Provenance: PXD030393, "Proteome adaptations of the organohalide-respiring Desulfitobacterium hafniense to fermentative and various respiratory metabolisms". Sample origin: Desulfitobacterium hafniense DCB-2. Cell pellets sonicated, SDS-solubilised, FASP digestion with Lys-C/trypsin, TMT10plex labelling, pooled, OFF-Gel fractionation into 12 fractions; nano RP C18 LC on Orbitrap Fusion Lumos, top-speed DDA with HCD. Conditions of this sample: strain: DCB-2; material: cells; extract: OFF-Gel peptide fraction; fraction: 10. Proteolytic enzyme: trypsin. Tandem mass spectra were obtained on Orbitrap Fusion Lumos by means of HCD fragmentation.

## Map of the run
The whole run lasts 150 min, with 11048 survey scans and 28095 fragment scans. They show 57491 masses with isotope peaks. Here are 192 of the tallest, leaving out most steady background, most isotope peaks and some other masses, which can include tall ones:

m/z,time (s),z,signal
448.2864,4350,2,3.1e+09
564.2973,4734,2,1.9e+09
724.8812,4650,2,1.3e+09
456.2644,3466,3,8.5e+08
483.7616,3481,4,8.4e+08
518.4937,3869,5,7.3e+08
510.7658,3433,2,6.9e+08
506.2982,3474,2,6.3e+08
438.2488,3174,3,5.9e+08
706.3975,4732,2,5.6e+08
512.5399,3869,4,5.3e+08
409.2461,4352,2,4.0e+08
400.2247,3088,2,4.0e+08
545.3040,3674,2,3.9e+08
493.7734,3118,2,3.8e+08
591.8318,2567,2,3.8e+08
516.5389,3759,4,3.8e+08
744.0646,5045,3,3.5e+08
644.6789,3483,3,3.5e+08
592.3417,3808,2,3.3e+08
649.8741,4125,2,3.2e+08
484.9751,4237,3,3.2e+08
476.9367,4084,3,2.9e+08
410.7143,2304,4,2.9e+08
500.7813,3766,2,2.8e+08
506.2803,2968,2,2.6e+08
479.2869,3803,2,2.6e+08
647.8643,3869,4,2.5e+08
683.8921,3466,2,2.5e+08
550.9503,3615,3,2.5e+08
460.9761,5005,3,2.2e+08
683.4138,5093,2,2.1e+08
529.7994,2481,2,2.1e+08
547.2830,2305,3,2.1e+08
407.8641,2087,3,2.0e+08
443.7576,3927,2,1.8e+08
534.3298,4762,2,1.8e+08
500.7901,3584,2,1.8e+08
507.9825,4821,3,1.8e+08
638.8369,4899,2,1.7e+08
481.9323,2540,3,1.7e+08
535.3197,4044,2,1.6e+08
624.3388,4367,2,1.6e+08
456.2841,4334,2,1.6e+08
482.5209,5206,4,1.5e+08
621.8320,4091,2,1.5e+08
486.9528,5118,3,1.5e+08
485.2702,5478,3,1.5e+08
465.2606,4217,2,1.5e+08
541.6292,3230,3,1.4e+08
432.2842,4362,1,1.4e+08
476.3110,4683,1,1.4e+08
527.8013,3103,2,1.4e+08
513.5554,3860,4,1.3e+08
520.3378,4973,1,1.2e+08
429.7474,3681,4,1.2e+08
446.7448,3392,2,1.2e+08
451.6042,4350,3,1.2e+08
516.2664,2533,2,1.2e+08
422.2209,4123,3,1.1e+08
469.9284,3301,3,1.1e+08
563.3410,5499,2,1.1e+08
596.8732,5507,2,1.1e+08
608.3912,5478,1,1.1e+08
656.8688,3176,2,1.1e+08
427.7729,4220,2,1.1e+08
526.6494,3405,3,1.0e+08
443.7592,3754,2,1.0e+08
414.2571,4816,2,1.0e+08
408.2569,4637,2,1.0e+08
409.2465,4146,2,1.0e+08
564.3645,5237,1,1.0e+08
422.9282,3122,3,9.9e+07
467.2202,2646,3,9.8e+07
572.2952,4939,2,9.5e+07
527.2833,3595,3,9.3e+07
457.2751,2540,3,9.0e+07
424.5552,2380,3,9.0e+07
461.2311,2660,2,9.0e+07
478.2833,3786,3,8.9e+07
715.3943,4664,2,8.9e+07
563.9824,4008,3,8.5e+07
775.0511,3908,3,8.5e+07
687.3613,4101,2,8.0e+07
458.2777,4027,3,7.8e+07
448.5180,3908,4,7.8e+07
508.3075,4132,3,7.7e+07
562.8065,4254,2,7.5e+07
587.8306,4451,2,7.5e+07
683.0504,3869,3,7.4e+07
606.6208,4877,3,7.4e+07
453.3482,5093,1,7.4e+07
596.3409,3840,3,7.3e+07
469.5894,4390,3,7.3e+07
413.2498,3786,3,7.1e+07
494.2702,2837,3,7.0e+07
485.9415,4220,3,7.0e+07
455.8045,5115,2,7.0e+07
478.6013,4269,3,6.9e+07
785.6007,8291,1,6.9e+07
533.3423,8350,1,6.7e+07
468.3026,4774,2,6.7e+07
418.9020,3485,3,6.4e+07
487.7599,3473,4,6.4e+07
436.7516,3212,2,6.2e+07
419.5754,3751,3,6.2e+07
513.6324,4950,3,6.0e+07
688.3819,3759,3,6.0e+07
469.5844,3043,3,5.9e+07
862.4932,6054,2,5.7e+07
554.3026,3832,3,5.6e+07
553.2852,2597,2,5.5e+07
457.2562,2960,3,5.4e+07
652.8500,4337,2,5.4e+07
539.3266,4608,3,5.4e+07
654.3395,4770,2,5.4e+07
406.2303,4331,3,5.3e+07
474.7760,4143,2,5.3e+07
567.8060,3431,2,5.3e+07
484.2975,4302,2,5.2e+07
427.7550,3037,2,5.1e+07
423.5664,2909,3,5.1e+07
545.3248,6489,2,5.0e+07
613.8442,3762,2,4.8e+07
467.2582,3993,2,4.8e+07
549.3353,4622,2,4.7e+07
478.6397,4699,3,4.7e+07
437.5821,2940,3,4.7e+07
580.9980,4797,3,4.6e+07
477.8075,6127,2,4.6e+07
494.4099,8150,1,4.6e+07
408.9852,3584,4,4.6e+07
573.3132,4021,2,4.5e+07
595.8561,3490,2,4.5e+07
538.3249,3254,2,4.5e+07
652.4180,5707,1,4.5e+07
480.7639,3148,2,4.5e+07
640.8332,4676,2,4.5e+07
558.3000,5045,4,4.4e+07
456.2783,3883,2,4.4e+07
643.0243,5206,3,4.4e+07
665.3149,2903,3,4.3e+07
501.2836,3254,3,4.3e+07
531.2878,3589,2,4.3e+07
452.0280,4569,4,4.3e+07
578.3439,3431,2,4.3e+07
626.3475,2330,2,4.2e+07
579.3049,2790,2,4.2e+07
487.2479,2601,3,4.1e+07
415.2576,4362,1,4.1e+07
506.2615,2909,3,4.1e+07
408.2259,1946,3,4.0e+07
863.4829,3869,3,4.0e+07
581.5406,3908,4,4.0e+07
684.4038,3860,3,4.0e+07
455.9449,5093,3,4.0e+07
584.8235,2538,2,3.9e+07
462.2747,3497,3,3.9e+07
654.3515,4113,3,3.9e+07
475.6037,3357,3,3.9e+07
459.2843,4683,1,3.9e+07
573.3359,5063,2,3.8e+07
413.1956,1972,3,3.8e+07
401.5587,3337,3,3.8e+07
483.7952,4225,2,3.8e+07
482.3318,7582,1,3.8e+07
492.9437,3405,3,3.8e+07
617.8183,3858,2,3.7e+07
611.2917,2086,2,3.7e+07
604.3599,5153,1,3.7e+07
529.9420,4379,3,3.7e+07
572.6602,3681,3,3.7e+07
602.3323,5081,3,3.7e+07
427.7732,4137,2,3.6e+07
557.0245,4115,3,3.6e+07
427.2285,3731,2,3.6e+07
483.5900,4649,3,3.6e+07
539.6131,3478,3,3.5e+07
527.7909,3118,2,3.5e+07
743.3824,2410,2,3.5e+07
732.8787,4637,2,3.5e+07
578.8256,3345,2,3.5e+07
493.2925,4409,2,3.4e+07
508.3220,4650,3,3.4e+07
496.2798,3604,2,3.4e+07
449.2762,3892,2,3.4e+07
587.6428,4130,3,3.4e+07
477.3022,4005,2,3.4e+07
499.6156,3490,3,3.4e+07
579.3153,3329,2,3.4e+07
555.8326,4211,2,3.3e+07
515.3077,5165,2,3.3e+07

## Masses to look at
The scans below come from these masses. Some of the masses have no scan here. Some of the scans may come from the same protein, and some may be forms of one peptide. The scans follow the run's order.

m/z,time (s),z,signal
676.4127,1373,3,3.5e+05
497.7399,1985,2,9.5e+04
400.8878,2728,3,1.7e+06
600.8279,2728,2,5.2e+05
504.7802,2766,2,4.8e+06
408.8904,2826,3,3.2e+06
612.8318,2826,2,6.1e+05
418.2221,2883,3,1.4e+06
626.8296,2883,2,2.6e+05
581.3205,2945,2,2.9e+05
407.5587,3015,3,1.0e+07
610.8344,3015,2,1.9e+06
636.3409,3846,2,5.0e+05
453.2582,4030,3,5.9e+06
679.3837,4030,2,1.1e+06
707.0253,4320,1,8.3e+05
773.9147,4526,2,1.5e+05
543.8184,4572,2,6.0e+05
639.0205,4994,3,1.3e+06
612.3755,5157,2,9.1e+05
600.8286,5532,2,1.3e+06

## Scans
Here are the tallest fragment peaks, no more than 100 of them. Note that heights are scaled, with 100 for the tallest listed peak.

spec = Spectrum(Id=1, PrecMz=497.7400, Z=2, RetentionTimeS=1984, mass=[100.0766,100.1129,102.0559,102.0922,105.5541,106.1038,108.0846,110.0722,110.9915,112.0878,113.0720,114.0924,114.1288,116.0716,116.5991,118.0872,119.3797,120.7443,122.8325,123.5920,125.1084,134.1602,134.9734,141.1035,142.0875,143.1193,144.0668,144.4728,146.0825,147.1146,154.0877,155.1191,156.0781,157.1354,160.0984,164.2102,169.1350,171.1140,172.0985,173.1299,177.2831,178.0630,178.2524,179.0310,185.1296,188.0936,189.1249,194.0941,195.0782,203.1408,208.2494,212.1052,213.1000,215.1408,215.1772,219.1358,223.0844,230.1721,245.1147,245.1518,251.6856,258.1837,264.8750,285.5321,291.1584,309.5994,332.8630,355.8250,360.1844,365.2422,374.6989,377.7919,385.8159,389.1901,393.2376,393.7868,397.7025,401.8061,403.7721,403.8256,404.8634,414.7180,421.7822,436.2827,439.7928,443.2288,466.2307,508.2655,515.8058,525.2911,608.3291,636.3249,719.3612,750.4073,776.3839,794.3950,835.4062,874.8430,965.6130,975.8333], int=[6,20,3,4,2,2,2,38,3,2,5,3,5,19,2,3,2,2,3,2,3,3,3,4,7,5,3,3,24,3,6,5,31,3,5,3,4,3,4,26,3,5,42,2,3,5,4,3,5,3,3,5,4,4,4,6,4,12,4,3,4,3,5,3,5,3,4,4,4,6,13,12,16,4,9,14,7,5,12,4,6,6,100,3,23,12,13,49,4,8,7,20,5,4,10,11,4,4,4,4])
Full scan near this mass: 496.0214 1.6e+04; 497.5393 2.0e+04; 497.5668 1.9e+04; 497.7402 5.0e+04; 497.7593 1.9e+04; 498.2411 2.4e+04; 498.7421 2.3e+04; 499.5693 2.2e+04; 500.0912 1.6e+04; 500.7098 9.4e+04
Fragment annotation: nothing assigned
ID: no peptide assigned

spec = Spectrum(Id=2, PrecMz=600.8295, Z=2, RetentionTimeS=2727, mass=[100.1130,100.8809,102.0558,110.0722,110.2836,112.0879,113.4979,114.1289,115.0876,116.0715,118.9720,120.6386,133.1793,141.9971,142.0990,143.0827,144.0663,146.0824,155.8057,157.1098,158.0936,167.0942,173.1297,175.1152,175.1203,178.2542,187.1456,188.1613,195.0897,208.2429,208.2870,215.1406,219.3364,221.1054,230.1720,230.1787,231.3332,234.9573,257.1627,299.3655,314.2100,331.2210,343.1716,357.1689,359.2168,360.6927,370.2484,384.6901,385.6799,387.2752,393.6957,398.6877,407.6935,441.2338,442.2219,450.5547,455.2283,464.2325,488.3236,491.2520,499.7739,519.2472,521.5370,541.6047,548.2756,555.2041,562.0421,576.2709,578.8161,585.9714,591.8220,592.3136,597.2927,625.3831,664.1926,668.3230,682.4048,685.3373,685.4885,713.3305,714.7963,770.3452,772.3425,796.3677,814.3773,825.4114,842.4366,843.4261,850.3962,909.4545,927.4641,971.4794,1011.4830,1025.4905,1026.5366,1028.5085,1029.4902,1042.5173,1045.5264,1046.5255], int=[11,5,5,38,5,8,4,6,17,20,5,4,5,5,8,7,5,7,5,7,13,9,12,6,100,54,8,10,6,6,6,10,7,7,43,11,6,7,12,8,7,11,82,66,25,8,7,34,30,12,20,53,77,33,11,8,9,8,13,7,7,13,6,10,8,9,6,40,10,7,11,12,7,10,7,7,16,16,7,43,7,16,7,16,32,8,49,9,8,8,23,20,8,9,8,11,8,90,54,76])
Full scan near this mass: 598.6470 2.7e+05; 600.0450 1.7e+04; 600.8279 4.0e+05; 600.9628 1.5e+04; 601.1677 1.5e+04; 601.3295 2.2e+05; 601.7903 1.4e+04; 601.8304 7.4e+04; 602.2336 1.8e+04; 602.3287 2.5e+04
Fragment annotation: 102.06: immonium E, 110.07: immonium H, 112.09: immonium R-NH3, 157.11: y1-H2O, 158.09: y1-NH3, 167.09: int. GH-CO, 175.12: y1, 187.15: int. TL-CO, 195.09: int. GH, 215.14: int. TL, 230.17: whole tag, 257.16: y2-NH3, 314.21: int. TLV, 331.22: a1, 357.17: b4^2+, 359.22: b1, 370.25: y3-NH3, 387.28: y3, 398.69: b5-H2O^2+, 407.69: b5^2+, 455.23: b6-H2O^2+, 464.23: b6^2+, 488.32: y4, 491.25: a2, 519.25: b2, 548.28: a3, 576.27: b3, 591.82: parent-H2O^2+, 592.31: parent-NH3^2+, 625.38: y5, 682.40: y6, 685.34: a4, 713.33: b4, 796.37: b5-H2O, 814.38: b5, 825.41: y7-NH3, 842.44: y7, 909.45: b6-H2O, 927.46: b6, 1026.54: b7
ID: (+229.16)-EC(+57.02)GHTLVR
Certainty: 99%
From: Formamidopyrimidine-DNA glycosylase (mutM, B8FU83)

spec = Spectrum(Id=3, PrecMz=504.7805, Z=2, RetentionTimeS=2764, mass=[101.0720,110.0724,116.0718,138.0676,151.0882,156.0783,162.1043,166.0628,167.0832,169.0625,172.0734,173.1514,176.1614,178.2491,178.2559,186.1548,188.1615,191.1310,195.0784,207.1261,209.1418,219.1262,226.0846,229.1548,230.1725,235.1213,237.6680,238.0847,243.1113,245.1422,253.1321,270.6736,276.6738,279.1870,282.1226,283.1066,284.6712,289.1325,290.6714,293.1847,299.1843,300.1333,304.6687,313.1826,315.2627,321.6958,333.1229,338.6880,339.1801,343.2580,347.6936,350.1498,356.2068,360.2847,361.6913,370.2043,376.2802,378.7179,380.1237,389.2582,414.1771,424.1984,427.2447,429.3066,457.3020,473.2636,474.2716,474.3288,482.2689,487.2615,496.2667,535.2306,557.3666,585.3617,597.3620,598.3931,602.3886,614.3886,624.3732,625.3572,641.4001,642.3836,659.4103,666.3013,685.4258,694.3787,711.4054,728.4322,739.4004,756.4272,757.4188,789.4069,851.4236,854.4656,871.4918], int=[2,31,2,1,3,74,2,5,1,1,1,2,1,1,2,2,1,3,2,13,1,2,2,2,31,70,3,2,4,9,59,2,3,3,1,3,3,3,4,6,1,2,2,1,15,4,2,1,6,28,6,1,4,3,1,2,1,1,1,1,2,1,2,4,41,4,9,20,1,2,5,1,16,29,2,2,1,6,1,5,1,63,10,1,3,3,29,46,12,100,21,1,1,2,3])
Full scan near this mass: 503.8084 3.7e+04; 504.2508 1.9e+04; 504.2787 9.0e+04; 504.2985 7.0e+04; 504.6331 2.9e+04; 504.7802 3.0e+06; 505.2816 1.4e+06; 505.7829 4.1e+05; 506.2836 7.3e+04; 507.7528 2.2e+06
Fragment annotation: 101.07: immonium Q, 110.07: immonium H, 138.07: y1-H2O, 156.08: y1, 172.07: int. GN, 230.17: whole tag, 235.12: y2-H2O, 243.11: int. NQ, 253.13: y2, 300.13: int. NQG, 315.26: a1, 343.26: b1, 350.15: y3-NH3, 414.18: int. NQGN, 424.20: y4, 429.31: a2, 457.30: b2, 496.27: parent-NH3^2+, 535.23: y5-NH3, 557.37: a3, 585.36: b3, 614.39: a4, 624.37: b4-H2O, 625.36: b4-NH3, 642.38: b4, 666.30: y6, 728.43: a5, 739.40: b5-NH3, 756.43: b5
ID: (+229.16)-LNQGNPH
Certainty: 98%
From: Cell division protein (Dhaf_2994, B8FYU4)

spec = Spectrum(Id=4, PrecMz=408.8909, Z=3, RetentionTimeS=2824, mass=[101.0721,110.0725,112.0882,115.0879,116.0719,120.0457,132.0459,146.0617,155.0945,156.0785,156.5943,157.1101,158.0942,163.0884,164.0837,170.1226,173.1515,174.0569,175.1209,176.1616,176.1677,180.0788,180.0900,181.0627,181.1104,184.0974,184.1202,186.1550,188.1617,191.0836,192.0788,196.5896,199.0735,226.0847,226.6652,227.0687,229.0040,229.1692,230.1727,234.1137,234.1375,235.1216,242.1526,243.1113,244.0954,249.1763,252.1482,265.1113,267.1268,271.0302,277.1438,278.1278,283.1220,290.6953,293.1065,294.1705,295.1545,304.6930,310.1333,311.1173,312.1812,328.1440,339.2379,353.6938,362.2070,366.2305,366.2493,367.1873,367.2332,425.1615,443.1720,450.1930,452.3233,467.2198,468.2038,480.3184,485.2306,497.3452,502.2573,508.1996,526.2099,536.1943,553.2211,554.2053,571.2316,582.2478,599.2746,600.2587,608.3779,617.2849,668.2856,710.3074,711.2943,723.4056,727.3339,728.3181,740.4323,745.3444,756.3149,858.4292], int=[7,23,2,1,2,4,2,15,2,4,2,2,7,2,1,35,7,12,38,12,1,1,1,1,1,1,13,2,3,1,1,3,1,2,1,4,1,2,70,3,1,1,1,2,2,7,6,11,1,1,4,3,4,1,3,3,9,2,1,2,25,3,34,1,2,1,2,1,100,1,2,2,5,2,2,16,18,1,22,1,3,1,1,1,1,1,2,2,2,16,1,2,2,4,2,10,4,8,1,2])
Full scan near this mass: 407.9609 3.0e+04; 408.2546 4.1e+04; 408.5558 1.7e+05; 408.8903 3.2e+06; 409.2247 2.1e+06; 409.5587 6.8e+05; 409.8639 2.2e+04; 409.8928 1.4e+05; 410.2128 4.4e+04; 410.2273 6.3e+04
Fragment annotation: 101.07: immonium Q, 110.07: immonium H, 112.09: immonium R-NH3, 156.59: y2^2+, 157.11: y1-H2O, 158.09: y1-NH3, 175.12: y1, 184.12: b1^2+, 230.17: whole tag, 242.15: int. LQ, 244.10: int. QD, 294.17: y2-H2O, 295.15: y2-NH3, 304.69: b3^2+, 312.18: y2, 328.14: int. W(+3.99)H, 339.24: a1, 353.69: b4-NH3^2+, 362.21: b4^2+, 367.23: b1, 443.17: int. DW(+3.99)H, 452.32: a2, 480.32: b2, 485.23: y3-NH3, 502.26: y3, 571.23: int. QDW(+3.99)H, 599.27: y4-H2O, 600.26: y4-NH3, 608.38: b3, 617.28: y4, 723.41: b4, 727.33: y5-H2O, 728.32: y5-NH3, 745.34: y5, 858.43: y6
ID: (+229.16)-HLQDW(+3.99)HR
Certainty: 90%
From: Acetyl-coenzyme A synthetase (acsA, B8FTY5)

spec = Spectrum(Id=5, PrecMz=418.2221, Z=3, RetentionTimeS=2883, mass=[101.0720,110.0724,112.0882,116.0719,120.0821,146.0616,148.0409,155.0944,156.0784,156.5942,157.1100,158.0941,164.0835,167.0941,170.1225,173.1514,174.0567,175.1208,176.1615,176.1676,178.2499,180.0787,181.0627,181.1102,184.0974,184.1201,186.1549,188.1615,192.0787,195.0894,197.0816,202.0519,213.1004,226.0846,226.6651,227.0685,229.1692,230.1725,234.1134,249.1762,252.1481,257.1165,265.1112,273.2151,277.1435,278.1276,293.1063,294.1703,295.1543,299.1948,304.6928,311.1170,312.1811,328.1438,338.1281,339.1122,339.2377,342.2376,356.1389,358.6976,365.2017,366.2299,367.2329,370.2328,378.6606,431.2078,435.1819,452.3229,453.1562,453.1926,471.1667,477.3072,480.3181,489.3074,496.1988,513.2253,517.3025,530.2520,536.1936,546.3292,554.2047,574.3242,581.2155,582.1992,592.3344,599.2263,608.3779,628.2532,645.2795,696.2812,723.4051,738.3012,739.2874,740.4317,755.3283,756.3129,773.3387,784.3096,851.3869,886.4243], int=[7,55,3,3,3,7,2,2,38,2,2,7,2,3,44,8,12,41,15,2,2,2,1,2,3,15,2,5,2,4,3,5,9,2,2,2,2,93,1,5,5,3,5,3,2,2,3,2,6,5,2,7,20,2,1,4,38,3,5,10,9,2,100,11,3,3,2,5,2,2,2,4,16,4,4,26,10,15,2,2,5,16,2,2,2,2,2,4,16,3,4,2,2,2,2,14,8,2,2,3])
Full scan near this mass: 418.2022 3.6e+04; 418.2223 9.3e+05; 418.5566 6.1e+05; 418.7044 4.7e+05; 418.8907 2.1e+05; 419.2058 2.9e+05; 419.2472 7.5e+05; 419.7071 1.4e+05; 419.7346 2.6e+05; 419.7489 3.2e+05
Compared with scan 4, the neutral mass is about 27.99 Da heavier. Recurring here: that scan's b1^2+, b2, b3, b3^2+, b4, y1, y2 and y2^2+. Moved by the same mass: that scan's y3 to 530.25, y4 to 645.28, y5 to 773.34, y6 to 886.42.
Fragment annotation: 101.07: immonium Q, 110.07: immonium H, 112.09: immonium R-NH3, 156.59: y2^2+, 157.11: y1-H2O, 158.09: y1-NH3, 175.12: y1, 184.12: b1^2+, 230.17: whole tag, 257.12: y3-NH3^2+, 294.17: y2-H2O, 295.15: y2-NH3, 304.69: b3^2+, 312.18: y2, 328.14: int. W(+31.99)H-CO, 339.24: a1, 356.14: int. W(+31.99)H, 367.23: b1, 378.66: y5-NH3^2+, 452.32: a2, 471.17: int. DW(+31.99)H, 480.32: b2, 513.23: y3-NH3, 530.25: y3, 599.23: int. QDW(+31.99)H, 608.38: b3, 628.25: y4-NH3, 645.28: y4, 723.41: b4, 755.33: y5-H2O, 756.31: y5-NH3, 773.34: y5, 886.42: y6
ID: (+229.16)-HLQDW(+31.99)HR
Certainty: 90%
From: Acetyl-coenzyme A synthetase (acsA, B8FTY5)

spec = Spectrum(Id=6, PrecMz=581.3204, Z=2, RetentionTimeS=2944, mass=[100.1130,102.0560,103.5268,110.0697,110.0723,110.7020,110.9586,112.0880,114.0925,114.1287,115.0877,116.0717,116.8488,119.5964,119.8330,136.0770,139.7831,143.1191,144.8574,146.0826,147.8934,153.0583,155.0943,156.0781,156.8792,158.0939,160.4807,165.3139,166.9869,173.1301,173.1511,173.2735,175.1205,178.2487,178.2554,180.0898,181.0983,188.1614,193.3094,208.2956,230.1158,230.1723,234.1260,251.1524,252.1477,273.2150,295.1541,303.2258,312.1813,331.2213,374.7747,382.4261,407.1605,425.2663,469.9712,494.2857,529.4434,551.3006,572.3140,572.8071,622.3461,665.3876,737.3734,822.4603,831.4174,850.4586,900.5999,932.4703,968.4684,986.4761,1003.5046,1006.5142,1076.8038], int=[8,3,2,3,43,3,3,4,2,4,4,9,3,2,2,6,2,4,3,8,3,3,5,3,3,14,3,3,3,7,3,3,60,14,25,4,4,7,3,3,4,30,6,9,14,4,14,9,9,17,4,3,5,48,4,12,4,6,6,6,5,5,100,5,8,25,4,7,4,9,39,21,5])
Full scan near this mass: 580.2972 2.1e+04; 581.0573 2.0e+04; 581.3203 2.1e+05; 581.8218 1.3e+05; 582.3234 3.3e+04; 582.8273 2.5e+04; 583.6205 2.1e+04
Fragment annotation: 110.07: immonium H, 112.09: immonium R-NH3, 136.08: immonium Y, 158.09: y1-NH3, 175.12: y1, 230.17: whole tag, 251.15: int. LH, 295.15: y2-NH3, 303.23: a1, 312.18: y2, 331.22: b1, 407.16: int. YQD, 425.27: y3, 494.29: b2, 572.31: parent-H2O^2+, 572.81: parent-NH3^2+, 622.35: b3, 737.37: b4, 822.46: a5, 831.42: y6, 850.46: b5
ID: (+229.16)-TYQDLHR
Certainty: 98%
From: Acetyl-coenzyme A synthetase (acsA, B8FTY5)

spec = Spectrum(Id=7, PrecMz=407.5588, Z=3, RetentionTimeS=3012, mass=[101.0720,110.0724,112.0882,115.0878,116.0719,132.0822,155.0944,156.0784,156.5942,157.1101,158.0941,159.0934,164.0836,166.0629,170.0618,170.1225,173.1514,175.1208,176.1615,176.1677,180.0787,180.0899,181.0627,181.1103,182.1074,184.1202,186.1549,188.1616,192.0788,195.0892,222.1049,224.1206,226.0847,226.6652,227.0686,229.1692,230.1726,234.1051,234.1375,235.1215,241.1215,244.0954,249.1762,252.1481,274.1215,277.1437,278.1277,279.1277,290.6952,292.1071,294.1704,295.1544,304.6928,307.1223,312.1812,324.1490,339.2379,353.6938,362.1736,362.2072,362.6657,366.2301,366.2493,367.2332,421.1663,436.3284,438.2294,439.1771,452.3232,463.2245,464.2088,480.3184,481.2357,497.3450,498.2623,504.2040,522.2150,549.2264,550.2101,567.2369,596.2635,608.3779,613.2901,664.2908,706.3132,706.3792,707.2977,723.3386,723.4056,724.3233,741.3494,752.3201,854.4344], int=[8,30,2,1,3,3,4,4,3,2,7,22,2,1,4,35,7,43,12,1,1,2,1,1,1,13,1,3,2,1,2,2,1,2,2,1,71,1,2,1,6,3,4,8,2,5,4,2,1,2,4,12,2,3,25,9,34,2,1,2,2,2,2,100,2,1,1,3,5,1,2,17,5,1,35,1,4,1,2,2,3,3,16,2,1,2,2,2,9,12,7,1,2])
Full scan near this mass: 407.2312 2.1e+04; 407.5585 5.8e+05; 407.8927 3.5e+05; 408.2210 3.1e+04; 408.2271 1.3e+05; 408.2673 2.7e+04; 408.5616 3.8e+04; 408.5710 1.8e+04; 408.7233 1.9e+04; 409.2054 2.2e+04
Relative to scan 4, this peptide measures about 4.00 Da lighter. Shared peaks include scan 4's b2, b3, b3^2+, b4, b4^2+, y1, y2 and y2^2+. Moved by the same mass: that scan's y3 to 498.26, y4 to 613.29, y5 to 741.35, y6 to 854.43.
Fragment annotation: 101.07: immonium Q, 110.07: immonium H, 112.09: immonium R-NH3, 156.59: y2^2+, 157.11: y1-H2O, 158.09: y1-NH3, 159.09: immonium W, 175.12: y1, 184.12: b1^2+, 230.17: whole tag, 241.12: y3-NH3^2+, 244.10: int. QD, 294.17: y2-H2O, 295.15: y2-NH3, 304.69: b3^2+, 312.18: y2, 324.15: int. WH, 339.24: a1, 353.69: b4-NH3^2+, 362.17: y5-H2O^2+, 362.21: b4^2+, 362.67: y5-NH3^2+, 367.23: b1, 439.18: int. DWH, 452.32: a2, 480.32: b2, 481.24: y3-NH3, 498.26: y3, 567.24: int. QDWH, 596.26: y4-NH3, 608.38: b3, 613.29: y4, 706.38: b4-NH3, 723.34: y5-H2O, 723.41: b4, 724.32: y5-NH3, 741.35: y5, 854.43: y6
ID: (+229.16)-HLQDWHR
Certainty: 99%
From: Acetyl-coenzyme A synthetase (acsA, B8FTY5)

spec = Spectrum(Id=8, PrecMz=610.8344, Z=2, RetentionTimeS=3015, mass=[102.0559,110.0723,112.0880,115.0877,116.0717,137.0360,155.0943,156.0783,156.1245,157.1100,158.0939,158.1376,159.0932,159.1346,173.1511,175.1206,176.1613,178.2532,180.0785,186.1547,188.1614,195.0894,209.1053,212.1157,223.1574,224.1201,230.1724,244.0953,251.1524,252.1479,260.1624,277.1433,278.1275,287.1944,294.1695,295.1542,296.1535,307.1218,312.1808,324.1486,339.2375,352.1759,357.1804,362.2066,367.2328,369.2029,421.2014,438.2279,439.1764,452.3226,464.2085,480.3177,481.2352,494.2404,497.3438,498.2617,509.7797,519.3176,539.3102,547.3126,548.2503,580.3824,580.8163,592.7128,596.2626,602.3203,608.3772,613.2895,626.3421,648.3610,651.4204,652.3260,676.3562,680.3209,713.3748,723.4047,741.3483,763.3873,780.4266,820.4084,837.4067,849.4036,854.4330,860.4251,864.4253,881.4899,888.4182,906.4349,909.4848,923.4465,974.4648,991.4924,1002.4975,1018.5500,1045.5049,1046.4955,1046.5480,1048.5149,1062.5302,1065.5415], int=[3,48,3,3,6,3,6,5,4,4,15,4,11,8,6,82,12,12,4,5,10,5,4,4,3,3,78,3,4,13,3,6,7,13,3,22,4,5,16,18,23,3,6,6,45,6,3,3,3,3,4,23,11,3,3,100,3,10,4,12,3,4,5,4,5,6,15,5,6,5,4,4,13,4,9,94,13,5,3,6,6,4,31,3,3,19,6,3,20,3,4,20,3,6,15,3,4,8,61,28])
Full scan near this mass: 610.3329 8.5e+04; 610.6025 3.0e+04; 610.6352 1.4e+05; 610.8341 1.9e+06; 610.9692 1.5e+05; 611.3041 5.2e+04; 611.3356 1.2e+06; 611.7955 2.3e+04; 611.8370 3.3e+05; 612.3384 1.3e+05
Same neutral mass as scan 7, in a different charge state and at about the same time. Shared peaks include that scan's b4, b4^2+, y1, y2, y3, y4, y5 and y6.
Fragment annotation: 110.07: immonium H, 112.09: immonium R-NH3, 157.11: y1-H2O, 158.09: y1-NH3, 159.09: immonium W, 175.12: y1, 230.17: whole tag, 244.10: int. QD, 294.17: y2-H2O, 295.15: y2-NH3, 296.15: int. WH-CO, 312.18: y2, 324.15: int. WH, 339.24: a1, 357.18: int. LQD, 362.21: b4^2+, 367.23: b1, 439.18: int. DWH, 452.32: a2, 480.32: b2, 481.24: y3-NH3, 498.26: y3, 580.38: a3, 596.26: y4-NH3, 602.32: parent-NH3^2+, 608.38: b3, 613.29: y4, 723.40: b4, 741.35: y5, 837.41: y6-NH3, 854.43: y6, 881.49: a5, 909.48: b5, 1018.55: a6, 1046.55: b6
ID: (+229.16)-HLQDWHR
Certainty: 99%
From: Acetyl-coenzyme A synthetase (acsA, B8FTY5)

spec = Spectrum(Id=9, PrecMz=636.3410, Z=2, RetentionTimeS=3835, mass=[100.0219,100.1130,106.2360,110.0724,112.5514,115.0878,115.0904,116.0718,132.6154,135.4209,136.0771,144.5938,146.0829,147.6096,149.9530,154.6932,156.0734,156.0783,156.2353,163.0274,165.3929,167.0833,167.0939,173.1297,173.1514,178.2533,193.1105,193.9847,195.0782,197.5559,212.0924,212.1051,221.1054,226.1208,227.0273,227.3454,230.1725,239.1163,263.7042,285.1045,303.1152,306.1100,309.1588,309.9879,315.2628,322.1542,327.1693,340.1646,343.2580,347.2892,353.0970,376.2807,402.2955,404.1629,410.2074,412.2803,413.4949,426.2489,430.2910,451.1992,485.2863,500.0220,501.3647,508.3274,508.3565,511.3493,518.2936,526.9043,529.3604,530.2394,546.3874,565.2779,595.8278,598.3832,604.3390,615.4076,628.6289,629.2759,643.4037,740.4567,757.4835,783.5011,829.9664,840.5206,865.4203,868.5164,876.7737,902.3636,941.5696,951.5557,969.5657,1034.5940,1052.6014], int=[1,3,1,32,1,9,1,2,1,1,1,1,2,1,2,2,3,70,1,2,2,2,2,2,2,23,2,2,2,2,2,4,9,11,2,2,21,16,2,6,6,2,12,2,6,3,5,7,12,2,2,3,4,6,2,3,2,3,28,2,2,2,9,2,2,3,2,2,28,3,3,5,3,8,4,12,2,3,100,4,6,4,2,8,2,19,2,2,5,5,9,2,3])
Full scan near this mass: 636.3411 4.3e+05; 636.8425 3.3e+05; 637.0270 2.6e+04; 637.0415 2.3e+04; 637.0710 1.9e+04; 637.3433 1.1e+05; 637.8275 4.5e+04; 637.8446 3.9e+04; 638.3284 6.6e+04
Fragment annotation: 110.07: immonium H, 156.08: y1, 212.11: int. NP, 226.12: int. PQ, 230.17: whole tag, 239.12: y2-CH4SO, 285.10: y2-H2O, 303.12: y2, 309.16: int. PQT-H2O, 315.26: a1, 327.17: int. PQT, 340.16: y3-CH4SO, 343.26: b1, 402.30: a2, 404.16: y3, 412.28: b2-H2O, 430.29: b2, 501.36: a3, 511.35: b3-H2O, 529.36: b3, 565.28: y5-CH4SO, 604.34: parent-CH4SO^2+, 615.41: a4, 629.28: y5, 643.40: b4, 740.46: b5, 840.52: a6, 865.42: y8-CH4SO, 868.52: b6, 941.57: a7, 951.56: b7-H2O, 969.57: b7, 1052.60: b8-CH4SO
ID: (+229.16)-LSVNPQTM(+15.99)H
Certainty: 99%
From: Coproporphyrinogen dehydrogenase (Dhaf_3606, B8FQT6)

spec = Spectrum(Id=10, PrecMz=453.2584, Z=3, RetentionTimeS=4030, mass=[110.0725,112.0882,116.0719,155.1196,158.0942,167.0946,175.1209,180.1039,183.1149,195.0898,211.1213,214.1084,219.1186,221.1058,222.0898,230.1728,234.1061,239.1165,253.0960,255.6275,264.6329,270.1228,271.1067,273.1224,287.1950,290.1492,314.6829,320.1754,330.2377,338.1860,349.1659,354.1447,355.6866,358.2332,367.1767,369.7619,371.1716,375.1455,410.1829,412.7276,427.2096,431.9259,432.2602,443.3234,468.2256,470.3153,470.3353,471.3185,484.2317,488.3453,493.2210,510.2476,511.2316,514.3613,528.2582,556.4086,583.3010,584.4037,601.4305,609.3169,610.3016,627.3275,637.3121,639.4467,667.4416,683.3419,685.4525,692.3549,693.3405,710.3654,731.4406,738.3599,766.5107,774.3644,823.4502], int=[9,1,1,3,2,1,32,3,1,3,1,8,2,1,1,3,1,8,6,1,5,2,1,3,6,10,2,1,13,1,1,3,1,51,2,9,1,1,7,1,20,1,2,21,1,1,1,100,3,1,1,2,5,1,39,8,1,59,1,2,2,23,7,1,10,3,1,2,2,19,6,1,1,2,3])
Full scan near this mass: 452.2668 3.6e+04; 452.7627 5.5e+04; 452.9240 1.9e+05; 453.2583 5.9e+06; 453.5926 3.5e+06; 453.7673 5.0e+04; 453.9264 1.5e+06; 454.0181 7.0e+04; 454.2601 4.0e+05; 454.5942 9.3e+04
Fragment annotation: 110.07: immonium H, 112.09: immonium R-NH3, 158.09: y1-NH3, 175.12: y1, 211.12: int. TH-CO, 214.11: y3^2+, 221.11: int. TH-H2O, 230.17: whole tag, 239.12: int. TH, 253.10: int. HD, 255.63: y4-H2O^2+, 264.63: y4^2+, 273.12: y2-NH3, 287.20: b1, 290.15: y2, 320.18: int. VTH-H2O, 330.24: a2, 338.19: int. VTH, 354.14: int. THD, 358.23: b2, 410.18: y3-NH3, 427.21: y3, 431.93: parent-CH4SO^3+, 432.26: parent-CH4SO^3+ M+1, 443.32: a3, 471.32: b3, 510.25: y4-H2O, 511.23: y4-NH3, 528.26: y4, 556.41: a4, 584.40: b4, 609.32: y5-H2O, 610.30: y5-NH3, 627.33: y5, 667.44: b5-CH4SO, 710.37: y6-CH4SO, 731.44: b5, 766.51: b6-CH4SO, 774.36: y6, 823.45: y7-CH4SO
ID: (+229.16)-GALLM(+15.99)VTHDR
Certainty: 99%
From: ABC transporter related (Dhaf_3220, B8G1I7)

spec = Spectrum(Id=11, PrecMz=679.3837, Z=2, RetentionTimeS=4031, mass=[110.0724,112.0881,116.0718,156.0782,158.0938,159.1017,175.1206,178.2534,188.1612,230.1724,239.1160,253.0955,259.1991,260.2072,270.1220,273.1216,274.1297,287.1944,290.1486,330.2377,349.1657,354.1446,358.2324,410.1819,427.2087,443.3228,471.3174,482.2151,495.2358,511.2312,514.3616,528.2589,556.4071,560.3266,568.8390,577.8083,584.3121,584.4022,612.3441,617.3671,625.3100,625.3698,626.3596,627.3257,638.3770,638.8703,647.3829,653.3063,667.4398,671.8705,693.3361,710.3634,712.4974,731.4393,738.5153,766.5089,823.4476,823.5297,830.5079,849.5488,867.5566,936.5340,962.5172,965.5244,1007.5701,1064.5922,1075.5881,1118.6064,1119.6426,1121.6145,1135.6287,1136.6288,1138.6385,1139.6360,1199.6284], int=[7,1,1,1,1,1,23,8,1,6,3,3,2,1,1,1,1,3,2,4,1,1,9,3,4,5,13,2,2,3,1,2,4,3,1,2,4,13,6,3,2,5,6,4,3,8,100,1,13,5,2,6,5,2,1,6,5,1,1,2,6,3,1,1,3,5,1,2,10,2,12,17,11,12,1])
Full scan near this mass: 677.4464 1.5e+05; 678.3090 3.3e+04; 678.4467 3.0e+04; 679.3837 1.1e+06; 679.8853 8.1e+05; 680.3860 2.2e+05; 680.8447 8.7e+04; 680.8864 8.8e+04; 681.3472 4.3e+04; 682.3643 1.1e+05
The same neutral mass as scan 10, in a different charge state and at about the same time. Recurring here: that scan's b3, b4, b5, y1, y2, y3, y4 and y5.
Fragment annotation: 110.07: immonium H, 112.09: immonium R-NH3, 158.09: y1-NH3, 175.12: y1, 230.17: whole tag, 259.20: a1, 273.12: y2-NH3, 287.19: b1, 290.15: y2, 330.24: a2, 354.14: int. THD, 358.23: b2, 410.18: y3-NH3, 427.21: y3, 443.32: a3, 471.32: b3, 511.23: y4-NH3, 528.26: y4, 556.41: a4, 584.40: b4, 627.33: y5, 647.38: parent-CH4SO^2+, 667.44: b5-CH4SO, 710.36: y6-CH4SO, 731.44: b5, 766.51: b6-CH4SO, 823.45: y7-CH4SO, 830.51: b6, 867.56: b7-CH4SO, 936.53: y8-CH4SO, 1007.57: y9-CH4SO, 1119.64: b9-CH4SO
ID: (+229.16)-GALLM(+15.99)VTHDR
Certainty: 99%
From: ABC transporter related (Dhaf_3220, B8G1I7)

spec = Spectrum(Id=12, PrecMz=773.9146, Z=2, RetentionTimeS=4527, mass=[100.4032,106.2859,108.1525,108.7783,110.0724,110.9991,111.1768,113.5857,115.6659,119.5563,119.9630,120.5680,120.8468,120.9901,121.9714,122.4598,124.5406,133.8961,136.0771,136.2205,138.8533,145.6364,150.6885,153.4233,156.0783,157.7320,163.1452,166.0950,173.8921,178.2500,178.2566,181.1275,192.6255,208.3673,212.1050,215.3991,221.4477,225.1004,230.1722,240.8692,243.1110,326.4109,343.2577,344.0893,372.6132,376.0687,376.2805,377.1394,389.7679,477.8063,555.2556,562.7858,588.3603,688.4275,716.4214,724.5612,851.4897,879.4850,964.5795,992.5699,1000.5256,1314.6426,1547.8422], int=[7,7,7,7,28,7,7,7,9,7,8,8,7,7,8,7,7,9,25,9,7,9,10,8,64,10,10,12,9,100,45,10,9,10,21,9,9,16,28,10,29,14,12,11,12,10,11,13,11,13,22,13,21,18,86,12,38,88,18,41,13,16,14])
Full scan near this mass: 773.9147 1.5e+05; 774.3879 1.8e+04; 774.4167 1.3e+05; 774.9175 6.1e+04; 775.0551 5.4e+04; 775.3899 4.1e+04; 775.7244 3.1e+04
Fragment annotation: 110.07: immonium H, 136.08: immonium Y, 156.08: y1, 225.10: y2-H2O, 230.17: whole tag, 243.11: y2, 343.26: b1, 555.26: y5, 588.36: b4, 688.43: a5, 716.42: b5, 851.49: a6, 879.49: b6, 964.58: a7, 992.57: b7
ID: (+229.16)-IASSQYLPNTSH
Certainty: 99%
From: Type I phosphodiesterase/nucleotide pyrophosphatase (Dhaf_0617, B8FV37)

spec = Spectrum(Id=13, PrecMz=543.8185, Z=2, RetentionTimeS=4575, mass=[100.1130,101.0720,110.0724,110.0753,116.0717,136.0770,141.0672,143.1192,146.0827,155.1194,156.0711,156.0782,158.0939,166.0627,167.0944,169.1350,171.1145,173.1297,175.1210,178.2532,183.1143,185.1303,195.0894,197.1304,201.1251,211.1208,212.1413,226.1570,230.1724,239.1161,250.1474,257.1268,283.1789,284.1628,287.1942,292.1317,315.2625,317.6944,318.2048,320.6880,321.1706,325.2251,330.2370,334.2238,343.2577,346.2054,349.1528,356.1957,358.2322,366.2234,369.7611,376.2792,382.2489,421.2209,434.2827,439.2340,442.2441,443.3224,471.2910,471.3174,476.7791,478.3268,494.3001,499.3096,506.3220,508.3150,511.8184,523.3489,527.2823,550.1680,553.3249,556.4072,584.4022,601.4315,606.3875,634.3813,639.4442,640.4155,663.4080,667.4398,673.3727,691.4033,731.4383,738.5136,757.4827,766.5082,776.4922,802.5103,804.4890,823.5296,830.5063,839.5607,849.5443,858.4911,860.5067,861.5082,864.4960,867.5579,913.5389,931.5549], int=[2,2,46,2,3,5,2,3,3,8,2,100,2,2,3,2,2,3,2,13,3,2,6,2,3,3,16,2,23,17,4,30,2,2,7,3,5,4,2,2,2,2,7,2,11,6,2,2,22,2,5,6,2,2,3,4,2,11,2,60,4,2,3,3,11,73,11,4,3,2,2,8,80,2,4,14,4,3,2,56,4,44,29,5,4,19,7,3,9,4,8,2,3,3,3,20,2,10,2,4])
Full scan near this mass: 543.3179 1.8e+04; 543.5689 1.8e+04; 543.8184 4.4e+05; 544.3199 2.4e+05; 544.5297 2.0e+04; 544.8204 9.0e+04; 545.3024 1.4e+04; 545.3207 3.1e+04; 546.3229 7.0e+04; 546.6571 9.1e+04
Relative to scan 11, this peptide measures about 271.13 Da lighter. Recurring here: that scan's b1, b2, b3, b4, b5 and b6. Moved by the same mass: that scan's y3 to 156.08 (y1 here), y4 to 257.13 (y2 here), y5 to 356.20 (y3 here).
Fragment annotation: 110.07: immonium H, 156.08: y1, 173.13: int. VT-CO, 183.11: int. VT-H2O, 185.13: int. AL, 201.13: int. VT, 230.17: whole tag, 239.12: y2-H2O, 257.13: y2, 287.19: b1, 330.24: a2, 356.20: y3, 358.23: b2, 439.23: y4-CH4SO, 443.32: a3, 471.32: b3, 511.82: parent-CH4SO^2+, 556.41: a4, 584.40: b4, 667.44: b5-CH4SO, 731.44: b5, 766.51: b6-CH4SO, 802.51: a6, 830.51: b6, 867.56: b7-CH4SO, 913.54: b7-H2O, 931.55: b7
ID: (+229.16)-GALLM(+15.99)VTH
Certainty: 99%
From: ABC transporter related (Dhaf_3220, B8G1I7)

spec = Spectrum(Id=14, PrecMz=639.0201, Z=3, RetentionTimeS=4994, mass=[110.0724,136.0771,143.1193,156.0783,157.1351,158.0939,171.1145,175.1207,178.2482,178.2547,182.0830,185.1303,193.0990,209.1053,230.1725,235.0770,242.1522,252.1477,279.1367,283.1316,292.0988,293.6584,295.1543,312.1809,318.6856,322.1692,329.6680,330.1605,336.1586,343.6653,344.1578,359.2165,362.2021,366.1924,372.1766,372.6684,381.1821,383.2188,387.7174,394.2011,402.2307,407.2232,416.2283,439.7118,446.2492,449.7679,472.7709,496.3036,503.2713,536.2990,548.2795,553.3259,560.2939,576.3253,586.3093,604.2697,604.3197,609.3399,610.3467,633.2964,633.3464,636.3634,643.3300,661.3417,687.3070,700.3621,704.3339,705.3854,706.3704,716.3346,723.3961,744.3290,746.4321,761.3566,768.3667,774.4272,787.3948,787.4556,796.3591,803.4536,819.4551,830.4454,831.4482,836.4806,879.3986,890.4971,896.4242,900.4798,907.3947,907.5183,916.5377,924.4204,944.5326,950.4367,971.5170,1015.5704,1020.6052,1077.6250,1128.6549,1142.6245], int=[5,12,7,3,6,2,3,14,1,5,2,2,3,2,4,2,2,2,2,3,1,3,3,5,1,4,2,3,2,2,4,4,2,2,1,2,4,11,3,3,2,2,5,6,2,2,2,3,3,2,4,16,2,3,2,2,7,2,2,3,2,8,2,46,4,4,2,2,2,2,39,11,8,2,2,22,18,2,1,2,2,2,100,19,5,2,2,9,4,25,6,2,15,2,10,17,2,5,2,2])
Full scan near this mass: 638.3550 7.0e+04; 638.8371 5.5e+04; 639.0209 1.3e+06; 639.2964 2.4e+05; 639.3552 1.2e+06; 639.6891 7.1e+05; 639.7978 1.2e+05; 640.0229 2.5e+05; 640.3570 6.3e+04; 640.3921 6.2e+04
Fragment annotation: 110.07: immonium H, 143.12: int. GL-CO, 157.14: int. IA-CO, 158.09: y1-NH3, 171.11: int. GL, 175.12: y1, 185.13: int. IA, 209.11: int. AH, 230.17: whole tag, 235.08: int. SM(+15.99), 242.15: int. GIA, 292.10: int. SM(+15.99)G, 295.15: y2-NH3, 312.18: y2, 359.22: b1, 362.20: y7-CH4SO^2+, 366.19: y3-NH3, 383.22: y3, 394.20: y7^2+, 446.25: b2, 496.30: y4, 503.27: b3, 536.30: y5-NH3, 553.33: y5, 576.33: a4, 586.31: b4-H2O, 604.32: b4, 633.35: parent-NH3^3+, 636.36: y6-CH4SO, 643.33: b5-H2O, 661.34: b5, 700.36: y6, 723.40: y7-CH4SO, 746.43: a6, 774.43: b6, 787.39: y7, 803.45: a7, 831.45: b7, 836.48: y8-CH4SO, 900.48: y8, 907.52: y9-CH4SO, 916.54: a8, 944.53: b8, 971.52: y9, 1015.57: b9, 1020.61: y10-CH4SO, 1077.63: y11-CH4SO, 1128.65: b10
ID: (+229.16)-ESGTGLGIAISM(+15.99)GIAHR
Certainty: 99%
From: histidine kinase (Dhaf_0916, B8FY92)

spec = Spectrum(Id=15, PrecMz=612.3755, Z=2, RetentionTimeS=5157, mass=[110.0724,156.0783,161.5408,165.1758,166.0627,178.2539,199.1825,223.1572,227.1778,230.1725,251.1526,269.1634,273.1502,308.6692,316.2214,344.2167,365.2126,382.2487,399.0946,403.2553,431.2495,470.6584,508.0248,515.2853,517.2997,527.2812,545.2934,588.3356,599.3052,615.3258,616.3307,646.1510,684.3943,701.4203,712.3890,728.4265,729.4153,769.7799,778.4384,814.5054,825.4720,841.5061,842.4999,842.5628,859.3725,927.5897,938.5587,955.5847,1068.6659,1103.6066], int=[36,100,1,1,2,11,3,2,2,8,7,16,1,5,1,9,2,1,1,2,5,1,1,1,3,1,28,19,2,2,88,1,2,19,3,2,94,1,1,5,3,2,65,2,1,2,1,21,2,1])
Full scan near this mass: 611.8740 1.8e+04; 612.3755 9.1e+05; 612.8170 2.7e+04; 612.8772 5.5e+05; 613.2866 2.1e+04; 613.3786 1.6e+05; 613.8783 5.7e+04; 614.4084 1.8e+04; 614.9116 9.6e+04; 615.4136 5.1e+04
Fragment annotation: 110.07: immonium H, 156.08: y1, 199.18: int. II-CO, 227.18: int. II, 230.17: whole tag, 251.15: y2-H2O, 269.16: y2, 316.22: a1, 344.22: b1, 382.25: y3, 403.26: a2, 431.25: b2, 517.30: a3, 527.28: b3-H2O, 545.29: b3, 588.34: a4, 599.31: b4-NH3, 616.33: b4, 701.42: a5, 712.39: b5-NH3, 729.42: b5, 814.51: a6, 825.47: b6-NH3, 842.50: b6, 927.59: a7, 938.56: b7-NH3, 955.58: b7, 1068.67: b8
ID: (+229.16)-NSNAIILLH
Certainty: 99%
From: UPF0758 protein Dhaf_4352 (Dhaf_4352, B8FVF5)

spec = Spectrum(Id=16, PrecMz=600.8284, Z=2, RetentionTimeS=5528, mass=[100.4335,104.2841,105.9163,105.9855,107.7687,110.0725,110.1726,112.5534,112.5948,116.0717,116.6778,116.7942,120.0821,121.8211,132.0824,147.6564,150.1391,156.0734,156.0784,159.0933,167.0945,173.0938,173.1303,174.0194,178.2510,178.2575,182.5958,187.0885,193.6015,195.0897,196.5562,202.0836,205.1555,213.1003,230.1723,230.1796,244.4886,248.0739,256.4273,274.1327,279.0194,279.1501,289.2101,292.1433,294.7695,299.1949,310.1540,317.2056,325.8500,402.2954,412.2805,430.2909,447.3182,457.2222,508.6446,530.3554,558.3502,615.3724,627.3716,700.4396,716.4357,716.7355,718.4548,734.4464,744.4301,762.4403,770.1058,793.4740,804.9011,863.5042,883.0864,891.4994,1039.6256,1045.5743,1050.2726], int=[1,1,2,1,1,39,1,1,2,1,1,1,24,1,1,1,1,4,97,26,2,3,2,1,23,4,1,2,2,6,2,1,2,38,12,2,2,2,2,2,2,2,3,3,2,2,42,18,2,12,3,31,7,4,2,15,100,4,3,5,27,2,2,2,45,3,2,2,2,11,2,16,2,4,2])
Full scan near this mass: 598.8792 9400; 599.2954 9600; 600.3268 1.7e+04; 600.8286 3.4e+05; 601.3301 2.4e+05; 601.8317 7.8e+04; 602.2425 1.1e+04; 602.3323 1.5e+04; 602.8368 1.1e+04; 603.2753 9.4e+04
Fragment annotation: 110.07: immonium H, 120.08: immonium F, 156.08: y1, 159.09: immonium W, 195.09: y2-H2O, 213.10: y2, 230.17: whole tag, 289.21: a1, 292.14: y3-H2O, 310.15: y3, 317.21: b1, 402.30: a2, 412.28: b2-H2O, 430.29: b2, 457.22: y4, 530.36: a3, 558.35: b3, 716.44: a4, 744.43: b4, 863.50: a5, 891.50: b5, 1045.57: b7
ID: (+229.16)-SIQWFPGH
Certainty: 99%
From: Ribosome biogenesis GTPase A (Dhaf_3753, B8FRK9)

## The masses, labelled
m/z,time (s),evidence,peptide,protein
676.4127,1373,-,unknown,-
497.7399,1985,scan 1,unknown,-
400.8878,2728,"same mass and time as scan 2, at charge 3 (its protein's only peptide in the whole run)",(+229.16)-EC(+57.02)GHTLVR,mutM (rests on one peptide)
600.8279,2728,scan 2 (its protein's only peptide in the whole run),(+229.16)-EC(+57.02)GHTLVR,mutM (rests on one peptide)
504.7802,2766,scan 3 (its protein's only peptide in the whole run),(+229.16)-LNQGNPH,Cell division protein (B8FYU4) (rests on one peptide)
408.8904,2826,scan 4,(+229.16)-HLQDW(+3.99)HR,acsA
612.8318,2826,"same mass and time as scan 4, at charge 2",(+229.16)-HLQDW(+3.99)HR,acsA
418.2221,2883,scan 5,(+229.16)-HLQDW(+31.99)HR,acsA
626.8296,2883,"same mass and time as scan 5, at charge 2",(+229.16)-HLQDW(+31.99)HR,acsA
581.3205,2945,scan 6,(+229.16)-TYQDLHR,acsA
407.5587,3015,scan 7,(+229.16)-HLQDWHR,acsA
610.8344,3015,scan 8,(+229.16)-HLQDWHR,acsA
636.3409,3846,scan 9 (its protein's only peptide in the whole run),(+229.16)-LSVNPQTM(+15.99)H,Coproporphyrinogen dehydrogenase (B8FQT6) (rests on one peptide)
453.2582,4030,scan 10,(+229.16)-GALLM(+15.99)VTHDR,ABC transporter related (B8G1I7)
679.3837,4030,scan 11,(+229.16)-GALLM(+15.99)VTHDR,ABC transporter related (B8G1I7)
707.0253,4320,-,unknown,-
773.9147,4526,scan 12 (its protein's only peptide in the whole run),(+229.16)-IASSQYLPNTSH,Type I phosphodiesterase/nucleotide pyrophosphatase (B8FV37) (rests on one peptide)
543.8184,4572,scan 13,(+229.16)-GALLM(+15.99)VTH,ABC transporter related (B8G1I7)
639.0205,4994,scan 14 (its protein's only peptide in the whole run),(+229.16)-ESGTGLGIAISM(+15.99)GIAHR,histidine kinase (B8FY92) (rests on one peptide)
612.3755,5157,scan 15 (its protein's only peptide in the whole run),(+229.16)-NSNAIILLH,Dhaf_4352 (rests on one peptide)
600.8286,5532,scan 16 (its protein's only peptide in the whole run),(+229.16)-SIQWFPGH,Ribosome biogenesis GTPase A (B8FRK9) (rests on one peptide)

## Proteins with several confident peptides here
- Scans 4, 5, 6, 7 and 8: 2 peptides of Acetyl-coenzyme A synthetase (acsA, B8FTY5). These scans cover residues 85-91 and 109-115 of its 643 residues.
- Scans 10, 11 and 13: 2 peptides of ABC transporter related (Dhaf_3220, B8G1I7). These scans cover residues 206-215 of its 653 residues.